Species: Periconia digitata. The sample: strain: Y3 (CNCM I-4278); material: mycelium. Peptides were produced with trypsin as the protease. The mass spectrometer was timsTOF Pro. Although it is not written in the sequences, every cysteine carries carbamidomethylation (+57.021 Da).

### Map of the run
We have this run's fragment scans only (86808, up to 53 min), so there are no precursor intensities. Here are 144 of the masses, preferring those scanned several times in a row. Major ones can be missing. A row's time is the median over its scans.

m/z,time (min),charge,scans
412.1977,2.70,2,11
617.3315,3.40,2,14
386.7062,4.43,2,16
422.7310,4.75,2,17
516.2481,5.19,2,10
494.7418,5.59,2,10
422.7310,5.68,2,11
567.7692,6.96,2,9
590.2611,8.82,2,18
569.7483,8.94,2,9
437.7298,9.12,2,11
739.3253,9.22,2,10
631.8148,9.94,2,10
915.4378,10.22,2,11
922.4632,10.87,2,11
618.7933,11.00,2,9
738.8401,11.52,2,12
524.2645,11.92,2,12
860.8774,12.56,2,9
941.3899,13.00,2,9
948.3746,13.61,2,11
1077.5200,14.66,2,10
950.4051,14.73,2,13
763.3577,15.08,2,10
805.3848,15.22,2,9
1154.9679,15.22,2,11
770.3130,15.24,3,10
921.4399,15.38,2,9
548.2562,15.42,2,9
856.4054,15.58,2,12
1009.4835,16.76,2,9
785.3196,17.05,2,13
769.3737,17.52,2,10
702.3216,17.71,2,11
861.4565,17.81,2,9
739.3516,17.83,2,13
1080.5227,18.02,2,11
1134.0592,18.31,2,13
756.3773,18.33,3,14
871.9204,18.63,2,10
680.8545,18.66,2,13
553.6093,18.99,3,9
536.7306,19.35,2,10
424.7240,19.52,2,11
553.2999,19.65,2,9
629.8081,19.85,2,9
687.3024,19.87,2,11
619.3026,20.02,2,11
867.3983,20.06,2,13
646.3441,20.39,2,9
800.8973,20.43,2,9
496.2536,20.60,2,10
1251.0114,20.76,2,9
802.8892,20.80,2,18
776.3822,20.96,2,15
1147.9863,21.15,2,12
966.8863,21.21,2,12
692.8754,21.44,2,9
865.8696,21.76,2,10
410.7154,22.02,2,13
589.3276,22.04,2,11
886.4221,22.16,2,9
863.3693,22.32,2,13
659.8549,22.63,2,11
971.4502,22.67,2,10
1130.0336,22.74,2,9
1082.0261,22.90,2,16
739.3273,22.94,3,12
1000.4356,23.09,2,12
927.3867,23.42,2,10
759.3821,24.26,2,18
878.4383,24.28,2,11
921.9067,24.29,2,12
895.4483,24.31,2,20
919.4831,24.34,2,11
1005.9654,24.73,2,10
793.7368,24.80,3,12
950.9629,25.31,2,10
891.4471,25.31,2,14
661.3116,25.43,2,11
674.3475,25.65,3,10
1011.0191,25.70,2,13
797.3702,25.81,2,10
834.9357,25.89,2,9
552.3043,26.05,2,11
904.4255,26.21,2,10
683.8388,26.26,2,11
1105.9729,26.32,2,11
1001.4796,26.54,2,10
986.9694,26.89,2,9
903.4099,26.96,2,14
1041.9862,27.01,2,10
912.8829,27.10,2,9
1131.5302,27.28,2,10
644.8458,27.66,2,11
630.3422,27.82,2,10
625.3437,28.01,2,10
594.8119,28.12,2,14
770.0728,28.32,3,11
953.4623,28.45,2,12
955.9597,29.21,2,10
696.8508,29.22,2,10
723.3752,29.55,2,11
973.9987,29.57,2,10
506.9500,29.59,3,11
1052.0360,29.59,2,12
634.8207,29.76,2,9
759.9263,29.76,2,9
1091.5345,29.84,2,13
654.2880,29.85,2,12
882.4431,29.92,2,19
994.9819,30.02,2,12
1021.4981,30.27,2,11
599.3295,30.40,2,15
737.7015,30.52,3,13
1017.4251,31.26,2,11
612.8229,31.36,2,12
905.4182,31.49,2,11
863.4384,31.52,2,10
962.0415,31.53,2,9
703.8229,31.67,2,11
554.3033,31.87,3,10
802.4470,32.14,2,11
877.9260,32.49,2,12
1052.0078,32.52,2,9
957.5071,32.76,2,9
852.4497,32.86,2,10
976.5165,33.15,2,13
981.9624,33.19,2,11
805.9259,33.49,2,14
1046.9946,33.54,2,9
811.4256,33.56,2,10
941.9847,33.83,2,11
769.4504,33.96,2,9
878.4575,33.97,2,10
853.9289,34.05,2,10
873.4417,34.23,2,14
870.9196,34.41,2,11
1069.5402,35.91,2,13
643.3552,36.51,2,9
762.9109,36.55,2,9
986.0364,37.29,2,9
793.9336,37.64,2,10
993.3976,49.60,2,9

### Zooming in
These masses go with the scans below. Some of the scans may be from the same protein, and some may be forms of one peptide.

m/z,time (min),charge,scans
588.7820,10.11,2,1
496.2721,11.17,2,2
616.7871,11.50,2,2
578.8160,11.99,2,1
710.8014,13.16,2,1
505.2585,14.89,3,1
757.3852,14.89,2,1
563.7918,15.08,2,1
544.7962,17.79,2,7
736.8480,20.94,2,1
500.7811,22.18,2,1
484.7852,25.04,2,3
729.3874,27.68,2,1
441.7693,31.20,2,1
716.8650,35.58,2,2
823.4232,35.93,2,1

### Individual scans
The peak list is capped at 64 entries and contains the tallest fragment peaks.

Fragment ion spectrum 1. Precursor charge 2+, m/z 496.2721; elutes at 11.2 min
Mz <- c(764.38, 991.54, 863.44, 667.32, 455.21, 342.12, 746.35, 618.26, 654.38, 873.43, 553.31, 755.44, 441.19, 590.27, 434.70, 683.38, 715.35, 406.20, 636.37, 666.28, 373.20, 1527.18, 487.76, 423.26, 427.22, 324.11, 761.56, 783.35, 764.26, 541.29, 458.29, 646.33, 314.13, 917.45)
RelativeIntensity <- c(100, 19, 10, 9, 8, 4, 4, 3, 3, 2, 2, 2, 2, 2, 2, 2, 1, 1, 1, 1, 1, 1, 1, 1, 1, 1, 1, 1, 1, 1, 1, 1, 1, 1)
Peptide call: KVPDEIYK [probable, 95%]
Protein: Cytochrome b5 heme-binding domain-containing protein (PDIGIT_LOCUS10876, A0A9W4XU63)
Annotation: 406.20 [int. EIY], 423.26 [y3], 455.21 [int. PDEI], 487.76 [p-NH3(2+)], 667.32 [y5], 764.38 [y6], 863.44 [y7]

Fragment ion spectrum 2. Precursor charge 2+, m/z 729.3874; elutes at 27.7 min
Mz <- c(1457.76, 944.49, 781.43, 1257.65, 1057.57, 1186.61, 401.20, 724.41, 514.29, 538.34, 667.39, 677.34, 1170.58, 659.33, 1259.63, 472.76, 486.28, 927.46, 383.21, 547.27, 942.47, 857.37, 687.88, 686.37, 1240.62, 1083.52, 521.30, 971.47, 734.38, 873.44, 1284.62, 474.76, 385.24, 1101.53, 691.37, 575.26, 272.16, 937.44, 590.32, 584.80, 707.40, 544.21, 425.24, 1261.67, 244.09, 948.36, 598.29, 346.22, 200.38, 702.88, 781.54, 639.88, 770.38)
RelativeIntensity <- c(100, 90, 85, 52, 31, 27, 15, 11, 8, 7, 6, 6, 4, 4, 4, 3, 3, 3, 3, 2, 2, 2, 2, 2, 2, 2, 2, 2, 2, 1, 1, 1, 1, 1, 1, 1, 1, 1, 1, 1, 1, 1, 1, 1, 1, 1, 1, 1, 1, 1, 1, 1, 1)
Peptide call: SIAEIYGGEHLLR [secure, 99%]
Protein: Chromatin modification-related protein EAF3 (PDIGIT_LOCUS1552, A0A9W4XE91)
Annotation: 272.16 [b3], 401.20 [b4], 514.29 [b5], 538.34 [y4], 584.80 [y10-H2O(2+)], 659.33 [b6-H2O], 667.39 [y5], 677.34 [b6], 707.40 [y6-NH3], 724.41 [y6], 734.38 [b7], 781.43 [y7], 927.46 [y8-NH3], 944.49 [y8], 1057.57 [y9], 1170.58 [b11], 1186.61 [y10], 1240.62 [y11-NH3], 1257.65 [y11], 1457.76 [p]

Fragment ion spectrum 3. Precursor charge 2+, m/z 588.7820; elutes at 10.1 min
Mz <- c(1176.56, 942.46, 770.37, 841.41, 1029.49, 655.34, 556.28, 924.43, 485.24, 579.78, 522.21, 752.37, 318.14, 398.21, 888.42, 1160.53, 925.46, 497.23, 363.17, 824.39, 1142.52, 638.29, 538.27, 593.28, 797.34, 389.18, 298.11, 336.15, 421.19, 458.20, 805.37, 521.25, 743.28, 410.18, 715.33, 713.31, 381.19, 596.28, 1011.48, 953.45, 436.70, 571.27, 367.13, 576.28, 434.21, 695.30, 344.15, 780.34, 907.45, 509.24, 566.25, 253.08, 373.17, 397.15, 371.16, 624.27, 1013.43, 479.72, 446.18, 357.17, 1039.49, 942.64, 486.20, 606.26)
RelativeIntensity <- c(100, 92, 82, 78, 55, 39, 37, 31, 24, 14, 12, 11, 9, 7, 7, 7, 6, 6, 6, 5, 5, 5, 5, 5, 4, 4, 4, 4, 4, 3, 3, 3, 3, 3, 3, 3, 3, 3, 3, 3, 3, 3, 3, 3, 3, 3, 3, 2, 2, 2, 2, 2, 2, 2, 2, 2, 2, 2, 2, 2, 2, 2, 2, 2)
Peptide call: FSTADVASHNK [secure, 99%]
Protein: Cytochrome b5 heme-binding domain-containing protein (PDIGIT_LOCUS10876, A0A9W4XU63)
Annotation: 318.14 [b3-H2O], 336.15 [b3], 357.17 [int. ADVA], 373.17 [int. DVAS], 381.19 [y3-NH3], 389.18 [b4-H2O], 398.21 [y3], 485.24 [y4], 522.21 [b5], 538.27 [y5-H2O], 556.28 [y5], 579.78 [p-H2O(2+)], 655.34 [y6], 752.37 [y7-H2O], 770.37 [y7], 824.39 [y8-NH3], 841.41 [y8], 942.46 [y9], 1011.48 [y10-H2O], 1013.43 [b10-NH3], 1029.49 [y10], 1176.56 [p]

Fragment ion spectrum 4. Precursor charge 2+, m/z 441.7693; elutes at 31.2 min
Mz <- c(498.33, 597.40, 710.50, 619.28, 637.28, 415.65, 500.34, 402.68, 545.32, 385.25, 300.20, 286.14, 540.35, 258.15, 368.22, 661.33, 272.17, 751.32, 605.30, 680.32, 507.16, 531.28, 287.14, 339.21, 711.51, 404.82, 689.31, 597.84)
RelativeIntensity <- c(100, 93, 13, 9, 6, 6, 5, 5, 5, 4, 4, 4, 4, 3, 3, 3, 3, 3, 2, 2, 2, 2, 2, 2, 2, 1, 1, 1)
Peptide call: DGIVLLPR [secure, 99%]
Protein: Uncharacterized protein (PDIGIT_LOCUS1267, A0A9W4U4J0)
Annotation: 272.17 [y2], 286.14 [b3], 385.25 [y3], 498.33 [y4], 597.40 [y5]

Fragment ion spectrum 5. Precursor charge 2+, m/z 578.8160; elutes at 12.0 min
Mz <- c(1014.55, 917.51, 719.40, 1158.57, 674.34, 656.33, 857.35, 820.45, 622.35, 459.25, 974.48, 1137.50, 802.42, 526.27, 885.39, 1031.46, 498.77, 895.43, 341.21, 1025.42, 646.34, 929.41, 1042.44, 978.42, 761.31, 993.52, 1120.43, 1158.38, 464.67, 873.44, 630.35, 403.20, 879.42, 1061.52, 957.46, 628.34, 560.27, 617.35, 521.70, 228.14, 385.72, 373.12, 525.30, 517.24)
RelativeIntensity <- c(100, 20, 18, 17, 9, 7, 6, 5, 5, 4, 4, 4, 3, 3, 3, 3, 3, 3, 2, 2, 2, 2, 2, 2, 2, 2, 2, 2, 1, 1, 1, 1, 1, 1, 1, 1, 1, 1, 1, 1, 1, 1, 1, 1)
Peptide call: AAPPTPPPSPPK [secure, 99%]
Protein: Cytochrome b5 heme-binding domain-containing protein (PDIGIT_LOCUS10876, A0A9W4XU63)
Annotation: 341.21 [y3], 459.25 [y9(2+)], 498.77 [y10-H2O(2+)], 525.30 [y5], 622.35 [y6], 719.40 [y7], 820.45 [y8], 917.51 [y9], 1014.55 [y10]

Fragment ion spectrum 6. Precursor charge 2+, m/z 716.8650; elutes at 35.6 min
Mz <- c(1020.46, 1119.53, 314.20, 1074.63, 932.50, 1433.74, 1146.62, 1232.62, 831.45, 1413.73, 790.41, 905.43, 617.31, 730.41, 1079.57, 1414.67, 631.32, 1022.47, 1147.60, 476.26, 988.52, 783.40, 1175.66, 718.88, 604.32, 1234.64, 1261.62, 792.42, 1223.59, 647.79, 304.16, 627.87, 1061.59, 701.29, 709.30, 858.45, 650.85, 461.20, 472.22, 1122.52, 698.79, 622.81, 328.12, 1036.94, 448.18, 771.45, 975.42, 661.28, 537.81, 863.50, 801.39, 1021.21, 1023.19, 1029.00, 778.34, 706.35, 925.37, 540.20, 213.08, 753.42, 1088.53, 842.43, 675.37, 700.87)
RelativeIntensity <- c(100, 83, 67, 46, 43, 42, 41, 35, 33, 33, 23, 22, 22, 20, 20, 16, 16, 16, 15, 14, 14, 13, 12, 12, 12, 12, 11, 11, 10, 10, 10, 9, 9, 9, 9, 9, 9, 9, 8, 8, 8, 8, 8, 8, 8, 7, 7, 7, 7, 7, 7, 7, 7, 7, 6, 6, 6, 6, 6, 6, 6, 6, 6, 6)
Peptide call: SLLVDDWENITK [secure, 99%]
Protein: Chromatin modification-related protein EAF3 (PDIGIT_LOCUS1552, A0A9W4XE91)
Annotation: 314.20 [b3], 604.32 [y5], 790.41 [y6], 905.43 [y7], 1020.46 [y8], 1119.53 [y9], 1232.62 [y10]

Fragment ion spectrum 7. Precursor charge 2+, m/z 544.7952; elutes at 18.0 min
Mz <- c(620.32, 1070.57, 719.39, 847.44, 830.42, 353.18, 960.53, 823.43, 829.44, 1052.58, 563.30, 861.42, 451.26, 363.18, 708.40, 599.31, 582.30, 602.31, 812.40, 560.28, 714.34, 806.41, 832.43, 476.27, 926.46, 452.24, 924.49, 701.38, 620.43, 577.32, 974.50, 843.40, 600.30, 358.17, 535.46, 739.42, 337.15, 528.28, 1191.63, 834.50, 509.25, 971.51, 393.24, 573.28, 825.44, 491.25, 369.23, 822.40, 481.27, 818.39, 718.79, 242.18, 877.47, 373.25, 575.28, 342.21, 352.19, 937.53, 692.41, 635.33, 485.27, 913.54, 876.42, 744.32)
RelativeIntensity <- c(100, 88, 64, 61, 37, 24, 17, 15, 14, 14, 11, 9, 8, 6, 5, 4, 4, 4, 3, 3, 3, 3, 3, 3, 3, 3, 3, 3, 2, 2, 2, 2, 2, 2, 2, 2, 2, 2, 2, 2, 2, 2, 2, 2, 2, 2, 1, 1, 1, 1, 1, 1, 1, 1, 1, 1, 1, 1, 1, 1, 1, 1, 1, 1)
Peptide call: QLQVGSLDTK [secure, 99%]
Protein: Cytochrome b5 heme-binding domain-containing protein (PDIGIT_LOCUS10876, A0A9W4XU63)
Annotation: 342.21 [a3], 353.18 [b3-NH3], 363.18 [y3], 451.26 [b4-H2O], 452.24 [b4-NH3], 476.27 [y4], 563.30 [y5], 602.31 [y6-H2O], 620.32 [y6], 701.38 [y7-H2O], 719.39 [y7], 823.43 [b8-H2O], 829.44 [y8-H2O], 830.42 [y8-NH3], 847.44 [y8], 960.53 [y9]

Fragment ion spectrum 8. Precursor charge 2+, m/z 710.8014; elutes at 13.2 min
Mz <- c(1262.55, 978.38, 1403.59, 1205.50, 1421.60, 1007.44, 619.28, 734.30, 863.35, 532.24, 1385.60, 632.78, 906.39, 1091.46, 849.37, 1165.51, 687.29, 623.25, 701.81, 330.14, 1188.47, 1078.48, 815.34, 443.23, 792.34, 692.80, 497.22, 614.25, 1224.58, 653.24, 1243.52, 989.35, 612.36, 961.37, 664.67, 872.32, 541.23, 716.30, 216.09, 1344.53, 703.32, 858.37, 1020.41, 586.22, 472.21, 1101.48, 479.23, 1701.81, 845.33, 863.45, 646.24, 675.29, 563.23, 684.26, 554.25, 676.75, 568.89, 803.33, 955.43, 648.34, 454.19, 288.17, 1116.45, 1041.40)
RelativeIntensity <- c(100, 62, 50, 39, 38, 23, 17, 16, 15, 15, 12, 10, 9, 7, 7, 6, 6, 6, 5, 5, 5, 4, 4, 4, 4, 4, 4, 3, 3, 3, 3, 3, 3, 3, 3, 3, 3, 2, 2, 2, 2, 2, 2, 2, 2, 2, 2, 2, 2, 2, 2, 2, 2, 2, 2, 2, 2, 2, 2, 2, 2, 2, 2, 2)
Peptide call: GTPSATGGTQDWDK [probable, 90%]
Protein: Phytoene desaturase (PDIGIT_LOCUS10006, A0A9W4UJ30)
Annotation: 554.25 [b7-H2O], 701.81 [p-H2O(2+)], 792.34 [y6], 849.37 [y7], 906.39 [y8], 1007.44 [y9], 1078.48 [y10], 1165.51 [y11], 1262.55 [y12]

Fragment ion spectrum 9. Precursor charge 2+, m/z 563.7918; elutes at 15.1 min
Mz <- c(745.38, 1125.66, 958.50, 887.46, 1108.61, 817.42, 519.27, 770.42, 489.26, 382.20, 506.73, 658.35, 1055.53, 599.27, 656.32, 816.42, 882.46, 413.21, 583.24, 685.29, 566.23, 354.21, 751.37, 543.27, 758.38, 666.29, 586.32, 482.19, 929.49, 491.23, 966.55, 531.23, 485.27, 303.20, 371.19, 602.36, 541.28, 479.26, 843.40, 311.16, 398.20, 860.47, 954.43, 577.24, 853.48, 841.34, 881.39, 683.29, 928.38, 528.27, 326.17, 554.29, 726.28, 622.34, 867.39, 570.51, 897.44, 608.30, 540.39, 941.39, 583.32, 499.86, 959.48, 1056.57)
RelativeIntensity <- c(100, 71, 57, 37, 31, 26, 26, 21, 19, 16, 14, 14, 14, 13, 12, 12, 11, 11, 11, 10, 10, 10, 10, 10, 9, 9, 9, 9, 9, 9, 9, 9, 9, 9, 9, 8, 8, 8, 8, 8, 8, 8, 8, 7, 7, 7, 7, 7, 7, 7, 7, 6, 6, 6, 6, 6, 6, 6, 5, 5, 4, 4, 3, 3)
Peptide call: APAAAPEPQFK [secure, 99%]
Protein: Chromatin modification-related protein EAF3 (PDIGIT_LOCUS1552, A0A9W4XE91)
Annotation: 311.16 [b4], 354.21 [a5], 382.20 [b5], 479.26 [b6], 519.27 [y10-H2O(2+)], 528.27 [y10(2+)], 608.30 [b7], 745.38 [y6], 816.42 [y7], 887.46 [y8], 958.50 [y9], 1055.53 [y10]

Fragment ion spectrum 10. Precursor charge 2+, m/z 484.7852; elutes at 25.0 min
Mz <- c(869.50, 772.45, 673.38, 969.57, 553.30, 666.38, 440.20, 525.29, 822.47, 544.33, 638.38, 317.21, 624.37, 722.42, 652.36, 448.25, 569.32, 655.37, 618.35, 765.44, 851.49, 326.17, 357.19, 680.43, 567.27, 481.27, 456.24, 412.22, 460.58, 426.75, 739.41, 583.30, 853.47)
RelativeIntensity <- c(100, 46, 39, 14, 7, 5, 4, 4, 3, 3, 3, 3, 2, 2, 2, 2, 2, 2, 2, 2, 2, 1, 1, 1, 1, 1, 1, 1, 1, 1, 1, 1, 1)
Peptide call: VPVENLLGK [probable, 95%]
Protein: Cytochrome b5 heme-binding domain-containing protein (PDIGIT_LOCUS10876, A0A9W4XU63)
Annotation: 317.21 [y3], 326.17 [int. PVE], 456.24 [int. VENL], 553.30 [int. PVENL], 652.36 [b6], 655.37 [y6-H2O], 666.38 [int. PVENLL], 673.38 [y6], 765.44 [b7], 772.45 [y7], 822.47 [b8], 851.49 [y8-H2O], 869.50 [y8]

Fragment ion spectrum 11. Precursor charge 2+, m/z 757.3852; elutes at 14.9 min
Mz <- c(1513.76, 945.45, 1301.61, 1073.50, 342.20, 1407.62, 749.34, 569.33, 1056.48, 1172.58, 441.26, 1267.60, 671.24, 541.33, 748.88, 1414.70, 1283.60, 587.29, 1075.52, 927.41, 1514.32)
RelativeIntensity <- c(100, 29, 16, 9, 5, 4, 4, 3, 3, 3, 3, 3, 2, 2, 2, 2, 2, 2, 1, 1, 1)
Peptide call: VLEVQPVDEDDKK [secure, 99%]
Protein: Chromatin modification-related protein EAF3 (PDIGIT_LOCUS1552, A0A9W4XE91)
Annotation: 342.20 [b3], 441.26 [b4], 541.33 [a5], 569.33 [b5], 748.88 [p-NH3(2+)], 749.34 [y6], 945.45 [y8], 1056.48 [y9-NH3], 1073.50 [y9], 1172.58 [y10], 1283.60 [y11-H2O], 1301.61 [y11], 1414.70 [y12], 1513.76 [p]

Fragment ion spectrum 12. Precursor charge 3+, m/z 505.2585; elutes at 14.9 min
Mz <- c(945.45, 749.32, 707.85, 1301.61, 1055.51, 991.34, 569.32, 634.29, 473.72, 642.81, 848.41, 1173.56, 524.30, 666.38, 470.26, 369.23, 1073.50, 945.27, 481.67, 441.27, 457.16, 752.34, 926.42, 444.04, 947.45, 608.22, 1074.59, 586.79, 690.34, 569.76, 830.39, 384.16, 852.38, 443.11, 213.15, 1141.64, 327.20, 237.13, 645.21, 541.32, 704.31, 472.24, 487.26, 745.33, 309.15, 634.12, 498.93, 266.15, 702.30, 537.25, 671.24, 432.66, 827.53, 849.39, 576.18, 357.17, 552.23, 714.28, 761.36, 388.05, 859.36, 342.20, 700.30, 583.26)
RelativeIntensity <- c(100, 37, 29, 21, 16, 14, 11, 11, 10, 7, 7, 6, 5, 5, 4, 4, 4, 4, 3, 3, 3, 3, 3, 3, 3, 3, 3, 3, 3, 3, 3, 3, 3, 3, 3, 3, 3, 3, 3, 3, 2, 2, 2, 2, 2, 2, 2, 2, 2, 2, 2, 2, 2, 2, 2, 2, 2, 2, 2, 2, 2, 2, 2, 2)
The same neutral mass as scan 11, in a different charge state and at about the same time. Recurring here: scan 11's b3, b4, b5, y6, y8, y9 and y11.
Peptide call: VLEVQPVDEDDKK [secure, 99%]
Protein: Chromatin modification-related protein EAF3 (PDIGIT_LOCUS1552, A0A9W4XE91)
Annotation: 342.20 [b3], 357.17 [int. EVQ], 441.27 [b4], 470.26 [int. LEVQ], 472.24 [y12(3+)], 537.25 [y9(2+)], 569.32 [b5], 586.79 [y10(2+)], 634.29 [y5], 642.81 [y11-NH3(2+)], 666.38 [b6], 707.85 [y12(2+)], 749.32 [y6], 830.39 [y7-H2O], 848.41 [y7], 945.45 [y8], 1055.51 [y9-H2O], 1073.50 [y9], 1301.61 [y11]

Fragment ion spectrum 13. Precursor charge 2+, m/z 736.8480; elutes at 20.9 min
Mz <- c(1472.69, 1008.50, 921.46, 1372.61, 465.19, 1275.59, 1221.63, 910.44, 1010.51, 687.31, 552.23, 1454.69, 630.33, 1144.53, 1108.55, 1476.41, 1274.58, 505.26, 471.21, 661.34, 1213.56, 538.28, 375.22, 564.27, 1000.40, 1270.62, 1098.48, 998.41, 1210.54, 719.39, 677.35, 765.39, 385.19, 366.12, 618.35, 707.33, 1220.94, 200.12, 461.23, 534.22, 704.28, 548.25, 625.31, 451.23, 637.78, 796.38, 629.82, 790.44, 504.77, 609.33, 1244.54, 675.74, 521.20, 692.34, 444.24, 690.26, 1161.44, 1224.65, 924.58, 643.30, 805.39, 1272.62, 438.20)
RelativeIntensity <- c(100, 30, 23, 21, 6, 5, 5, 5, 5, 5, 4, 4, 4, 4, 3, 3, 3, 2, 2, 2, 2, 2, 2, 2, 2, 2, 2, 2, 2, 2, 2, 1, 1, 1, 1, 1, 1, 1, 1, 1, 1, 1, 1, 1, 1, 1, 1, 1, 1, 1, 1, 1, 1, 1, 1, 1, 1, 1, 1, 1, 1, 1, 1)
Peptide call: SDYVSPSQAYIDK [secure, 99%]
Protein: Chromatin modification-related protein EAF3 (PDIGIT_LOCUS1552, A0A9W4XE91)
Annotation: 366.12 [b3], 375.22 [y3], 465.19 [b4], 534.22 [b5-H2O], 538.28 [y4], 552.23 [b5], 609.33 [y5], 921.46 [y8], 1008.50 [y9], 1098.48 [b10], 1270.62 [y11], 1472.69 [p]

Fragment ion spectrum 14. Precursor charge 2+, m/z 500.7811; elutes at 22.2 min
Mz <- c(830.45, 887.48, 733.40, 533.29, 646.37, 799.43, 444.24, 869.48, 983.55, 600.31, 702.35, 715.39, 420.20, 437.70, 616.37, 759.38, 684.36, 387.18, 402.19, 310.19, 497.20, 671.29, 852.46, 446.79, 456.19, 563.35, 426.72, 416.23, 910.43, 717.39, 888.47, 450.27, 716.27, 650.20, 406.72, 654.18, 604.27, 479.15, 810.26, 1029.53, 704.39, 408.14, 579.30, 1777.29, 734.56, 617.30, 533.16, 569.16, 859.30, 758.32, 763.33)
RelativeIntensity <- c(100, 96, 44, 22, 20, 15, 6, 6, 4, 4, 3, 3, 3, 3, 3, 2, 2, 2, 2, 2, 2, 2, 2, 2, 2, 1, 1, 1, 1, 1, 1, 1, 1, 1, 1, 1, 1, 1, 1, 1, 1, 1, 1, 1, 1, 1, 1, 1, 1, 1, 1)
Peptide call: IGPSILSGEK [secure, 99%]
Protein: Cytochrome b5 heme-binding domain-containing protein (PDIGIT_LOCUS10876, A0A9W4XU63)
Annotation: 387.18 [int. LSGE], 402.19 [y4-H2O], 406.72 [y8-H2O(2+)], 420.20 [y4], 444.24 [y9(2+)], 450.27 [b5-H2O], 533.29 [y5], 563.35 [b6-H2O], 646.37 [y6], 715.39 [y7-H2O], 733.40 [y7], 830.45 [y8], 887.48 [y9]

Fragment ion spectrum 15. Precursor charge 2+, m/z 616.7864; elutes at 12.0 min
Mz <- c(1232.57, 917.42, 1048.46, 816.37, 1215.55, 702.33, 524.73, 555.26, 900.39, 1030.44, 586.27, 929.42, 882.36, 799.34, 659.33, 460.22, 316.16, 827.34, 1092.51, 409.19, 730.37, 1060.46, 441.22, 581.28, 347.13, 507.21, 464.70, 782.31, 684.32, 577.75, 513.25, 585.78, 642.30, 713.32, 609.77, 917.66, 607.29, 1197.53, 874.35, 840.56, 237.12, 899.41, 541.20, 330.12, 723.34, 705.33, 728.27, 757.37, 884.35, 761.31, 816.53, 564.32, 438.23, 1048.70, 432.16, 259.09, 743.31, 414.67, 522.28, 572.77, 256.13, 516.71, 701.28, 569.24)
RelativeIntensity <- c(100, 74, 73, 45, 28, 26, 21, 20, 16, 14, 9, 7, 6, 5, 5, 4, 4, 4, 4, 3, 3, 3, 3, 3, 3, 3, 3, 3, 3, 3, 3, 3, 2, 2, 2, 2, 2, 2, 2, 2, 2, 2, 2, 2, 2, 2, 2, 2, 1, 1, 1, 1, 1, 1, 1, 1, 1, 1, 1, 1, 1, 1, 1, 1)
Peptide call: AIMTNFNHER [secure, 99%]
Protein: Cytochrome b5 heme-binding domain-containing protein (PDIGIT_LOCUS10876, A0A9W4XU63)
Annotation: 441.22 [y3], 460.22 [int. IMTN], 513.25 [b5-H2O], 524.73 [y8(2+)], 555.26 [y4], 572.77 [y9-NH3(2+)], 581.28 [y9(2+)], 684.32 [y5-H2O], 702.33 [y5], 799.34 [y6-NH3], 816.37 [y6], 899.41 [y7-H2O], 900.39 [y7-NH3], 917.42 [y7], 929.42 [b8], 1030.44 [y8-H2O], 1048.46 [y8], 1232.57 [p]

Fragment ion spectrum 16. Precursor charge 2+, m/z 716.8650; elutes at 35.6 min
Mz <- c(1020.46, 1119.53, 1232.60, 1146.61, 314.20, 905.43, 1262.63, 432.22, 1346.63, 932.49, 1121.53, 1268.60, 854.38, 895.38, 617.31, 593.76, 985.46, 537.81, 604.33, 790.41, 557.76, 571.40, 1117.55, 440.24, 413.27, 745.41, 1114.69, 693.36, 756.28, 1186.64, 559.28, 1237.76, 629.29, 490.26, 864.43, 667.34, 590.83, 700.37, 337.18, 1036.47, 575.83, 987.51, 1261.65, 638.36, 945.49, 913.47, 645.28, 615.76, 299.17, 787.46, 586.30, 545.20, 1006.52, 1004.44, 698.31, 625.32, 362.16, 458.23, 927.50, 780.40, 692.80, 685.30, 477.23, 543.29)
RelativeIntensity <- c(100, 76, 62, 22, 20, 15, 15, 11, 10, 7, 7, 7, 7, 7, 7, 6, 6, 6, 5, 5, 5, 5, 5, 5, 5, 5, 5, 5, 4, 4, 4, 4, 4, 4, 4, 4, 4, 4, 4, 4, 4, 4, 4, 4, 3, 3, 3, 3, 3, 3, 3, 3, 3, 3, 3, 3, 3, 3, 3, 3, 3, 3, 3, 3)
The same precursor as scan 6 and at about the same time. The peaks in common include that scan's b3, y5, y6, y7, y8, y9 and y10.
Peptide call: SLLVDDWENITK [secure, 99%]
Protein: Chromatin modification-related protein EAF3 (PDIGIT_LOCUS1552, A0A9W4XE91)
Annotation: 314.20 [b3], 413.27 [b4], 604.33 [y5], 625.32 [b6-H2O], 790.41 [y6], 905.43 [y7], 1020.46 [y8], 1119.53 [y9], 1232.60 [y10], 1268.60 [b11-H2O]

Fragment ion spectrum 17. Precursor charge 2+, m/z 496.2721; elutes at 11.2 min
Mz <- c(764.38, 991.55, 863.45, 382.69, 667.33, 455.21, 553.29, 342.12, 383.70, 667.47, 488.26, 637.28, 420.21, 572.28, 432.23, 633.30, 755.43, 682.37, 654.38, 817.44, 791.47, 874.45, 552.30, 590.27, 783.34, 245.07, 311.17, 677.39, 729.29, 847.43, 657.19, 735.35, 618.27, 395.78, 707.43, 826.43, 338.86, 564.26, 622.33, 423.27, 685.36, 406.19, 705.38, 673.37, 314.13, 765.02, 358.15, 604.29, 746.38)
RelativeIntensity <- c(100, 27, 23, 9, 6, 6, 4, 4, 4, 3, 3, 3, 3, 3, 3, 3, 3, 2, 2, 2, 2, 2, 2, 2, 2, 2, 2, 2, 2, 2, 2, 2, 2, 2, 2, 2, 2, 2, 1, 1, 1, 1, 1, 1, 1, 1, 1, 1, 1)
Same precursor as scan 1 and at about the same time. The peaks in common include scan 1's y5, y6 and y7.
Peptide call: KVPDEIYK [secure, 99%]
Protein: Cytochrome b5 heme-binding domain-containing protein (PDIGIT_LOCUS10876, A0A9W4XU63)
Annotation: 245.07 [int. DE], 342.12 [int. PDE], 382.69 [y6(2+)], 406.19 [int. EIY], 423.27 [y3], 432.23 [y7(2+)], 455.21 [int. PDEI], 552.30 [y4], 618.27 [int. PDEIY], 654.38 [a6], 667.33 [y5], 682.37 [b6], 746.38 [y6-H2O], 764.38 [y6], 863.45 [y7]

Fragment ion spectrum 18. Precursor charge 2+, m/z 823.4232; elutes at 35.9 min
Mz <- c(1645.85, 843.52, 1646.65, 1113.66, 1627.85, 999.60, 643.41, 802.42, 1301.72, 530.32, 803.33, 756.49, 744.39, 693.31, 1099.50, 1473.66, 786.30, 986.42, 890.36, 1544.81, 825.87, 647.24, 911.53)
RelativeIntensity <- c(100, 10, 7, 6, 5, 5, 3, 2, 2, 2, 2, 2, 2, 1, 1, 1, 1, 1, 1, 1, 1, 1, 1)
Peptide call: TGGEGMNGVSLLLIER [secure, 99%]
Protein: Cytochrome b5 heme-binding domain-containing protein (PDIGIT_LOCUS10876, A0A9W4XU63)
Annotation: 530.32 [y4], 643.41 [y5], 647.24 [b7], 744.39 [y14(2+)], 756.49 [y6], 786.30 [b9-NH3], 803.33 [b9], 843.52 [y7], 890.36 [b10], 986.42 [b11-NH3], 999.60 [y9], 1099.50 [b12-NH3], 1113.66 [y10], 1301.72 [y12], 1544.81 [y15], 1645.85 [p]

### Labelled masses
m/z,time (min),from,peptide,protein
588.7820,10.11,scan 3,FSTADVASHNK,Cytochrome b5 heme-binding domain-containing protein (A0A9W4XU63)
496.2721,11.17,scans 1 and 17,KVPDEIYK,Cytochrome b5 heme-binding domain-containing protein (A0A9W4XU63)
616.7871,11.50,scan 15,AIMTNFNHER,Cytochrome b5 heme-binding domain-containing protein (A0A9W4XU63)
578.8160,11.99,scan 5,AAPPTPPPSPPK,Cytochrome b5 heme-binding domain-containing protein (A0A9W4XU63)
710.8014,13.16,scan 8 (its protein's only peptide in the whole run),GTPSATGGTQDWDK,Phytoene desaturase (A0A9W4UJ30) (rests on one peptide)
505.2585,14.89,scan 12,VLEVQPVDEDDKK,Chromatin modification-related protein EAF3 (A0A9W4XE91)
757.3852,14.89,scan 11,VLEVQPVDEDDKK,Chromatin modification-related protein EAF3 (A0A9W4XE91)
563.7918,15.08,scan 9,APAAAPEPQFK,Chromatin modification-related protein EAF3 (A0A9W4XE91)
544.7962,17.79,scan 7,QLQVGSLDTK,Cytochrome b5 heme-binding domain-containing protein (A0A9W4XU63)
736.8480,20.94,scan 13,SDYVSPSQAYIDK,Chromatin modification-related protein EAF3 (A0A9W4XE91)
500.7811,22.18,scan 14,IGPSILSGEK,Cytochrome b5 heme-binding domain-containing protein (A0A9W4XU63)
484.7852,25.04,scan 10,VPVENLLGK,Cytochrome b5 heme-binding domain-containing protein (A0A9W4XU63)
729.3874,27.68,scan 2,SIAEIYGGEHLLR,Chromatin modification-related protein EAF3 (A0A9W4XE91)
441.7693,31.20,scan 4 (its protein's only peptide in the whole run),DGIVLLPR,Uncharacterized protein (A0A9W4U4J0) (rests on one peptide)
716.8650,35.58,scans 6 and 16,SLLVDDWENITK,Chromatin modification-related protein EAF3 (A0A9W4XE91)
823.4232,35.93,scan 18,TGGEGMNGVSLLLIER,Cytochrome b5 heme-binding domain-containing protein (A0A9W4XU63)

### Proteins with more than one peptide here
- Scans 1, 3, 5, 7, 10, 14, 15, 17 and 18: 8 peptides of Cytochrome b5 heme-binding domain-containing protein (PDIGIT_LOCUS10876, A0A9W4XU63). These scans cover residues 5-15, 71-92, 174-181, 261-270, 325-340, 370-378 and 385-394 of its 548 residues.
- Scans 2, 6, 9, 11, 12, 13 and 16: 5 peptides of Chromatin modification-related protein EAF3 (PDIGIT_LOCUS1552, A0A9W4XE91). These scans cover residues 2-12, 30-42, 155-166, 250-262 and 307-319 of its 324 residues.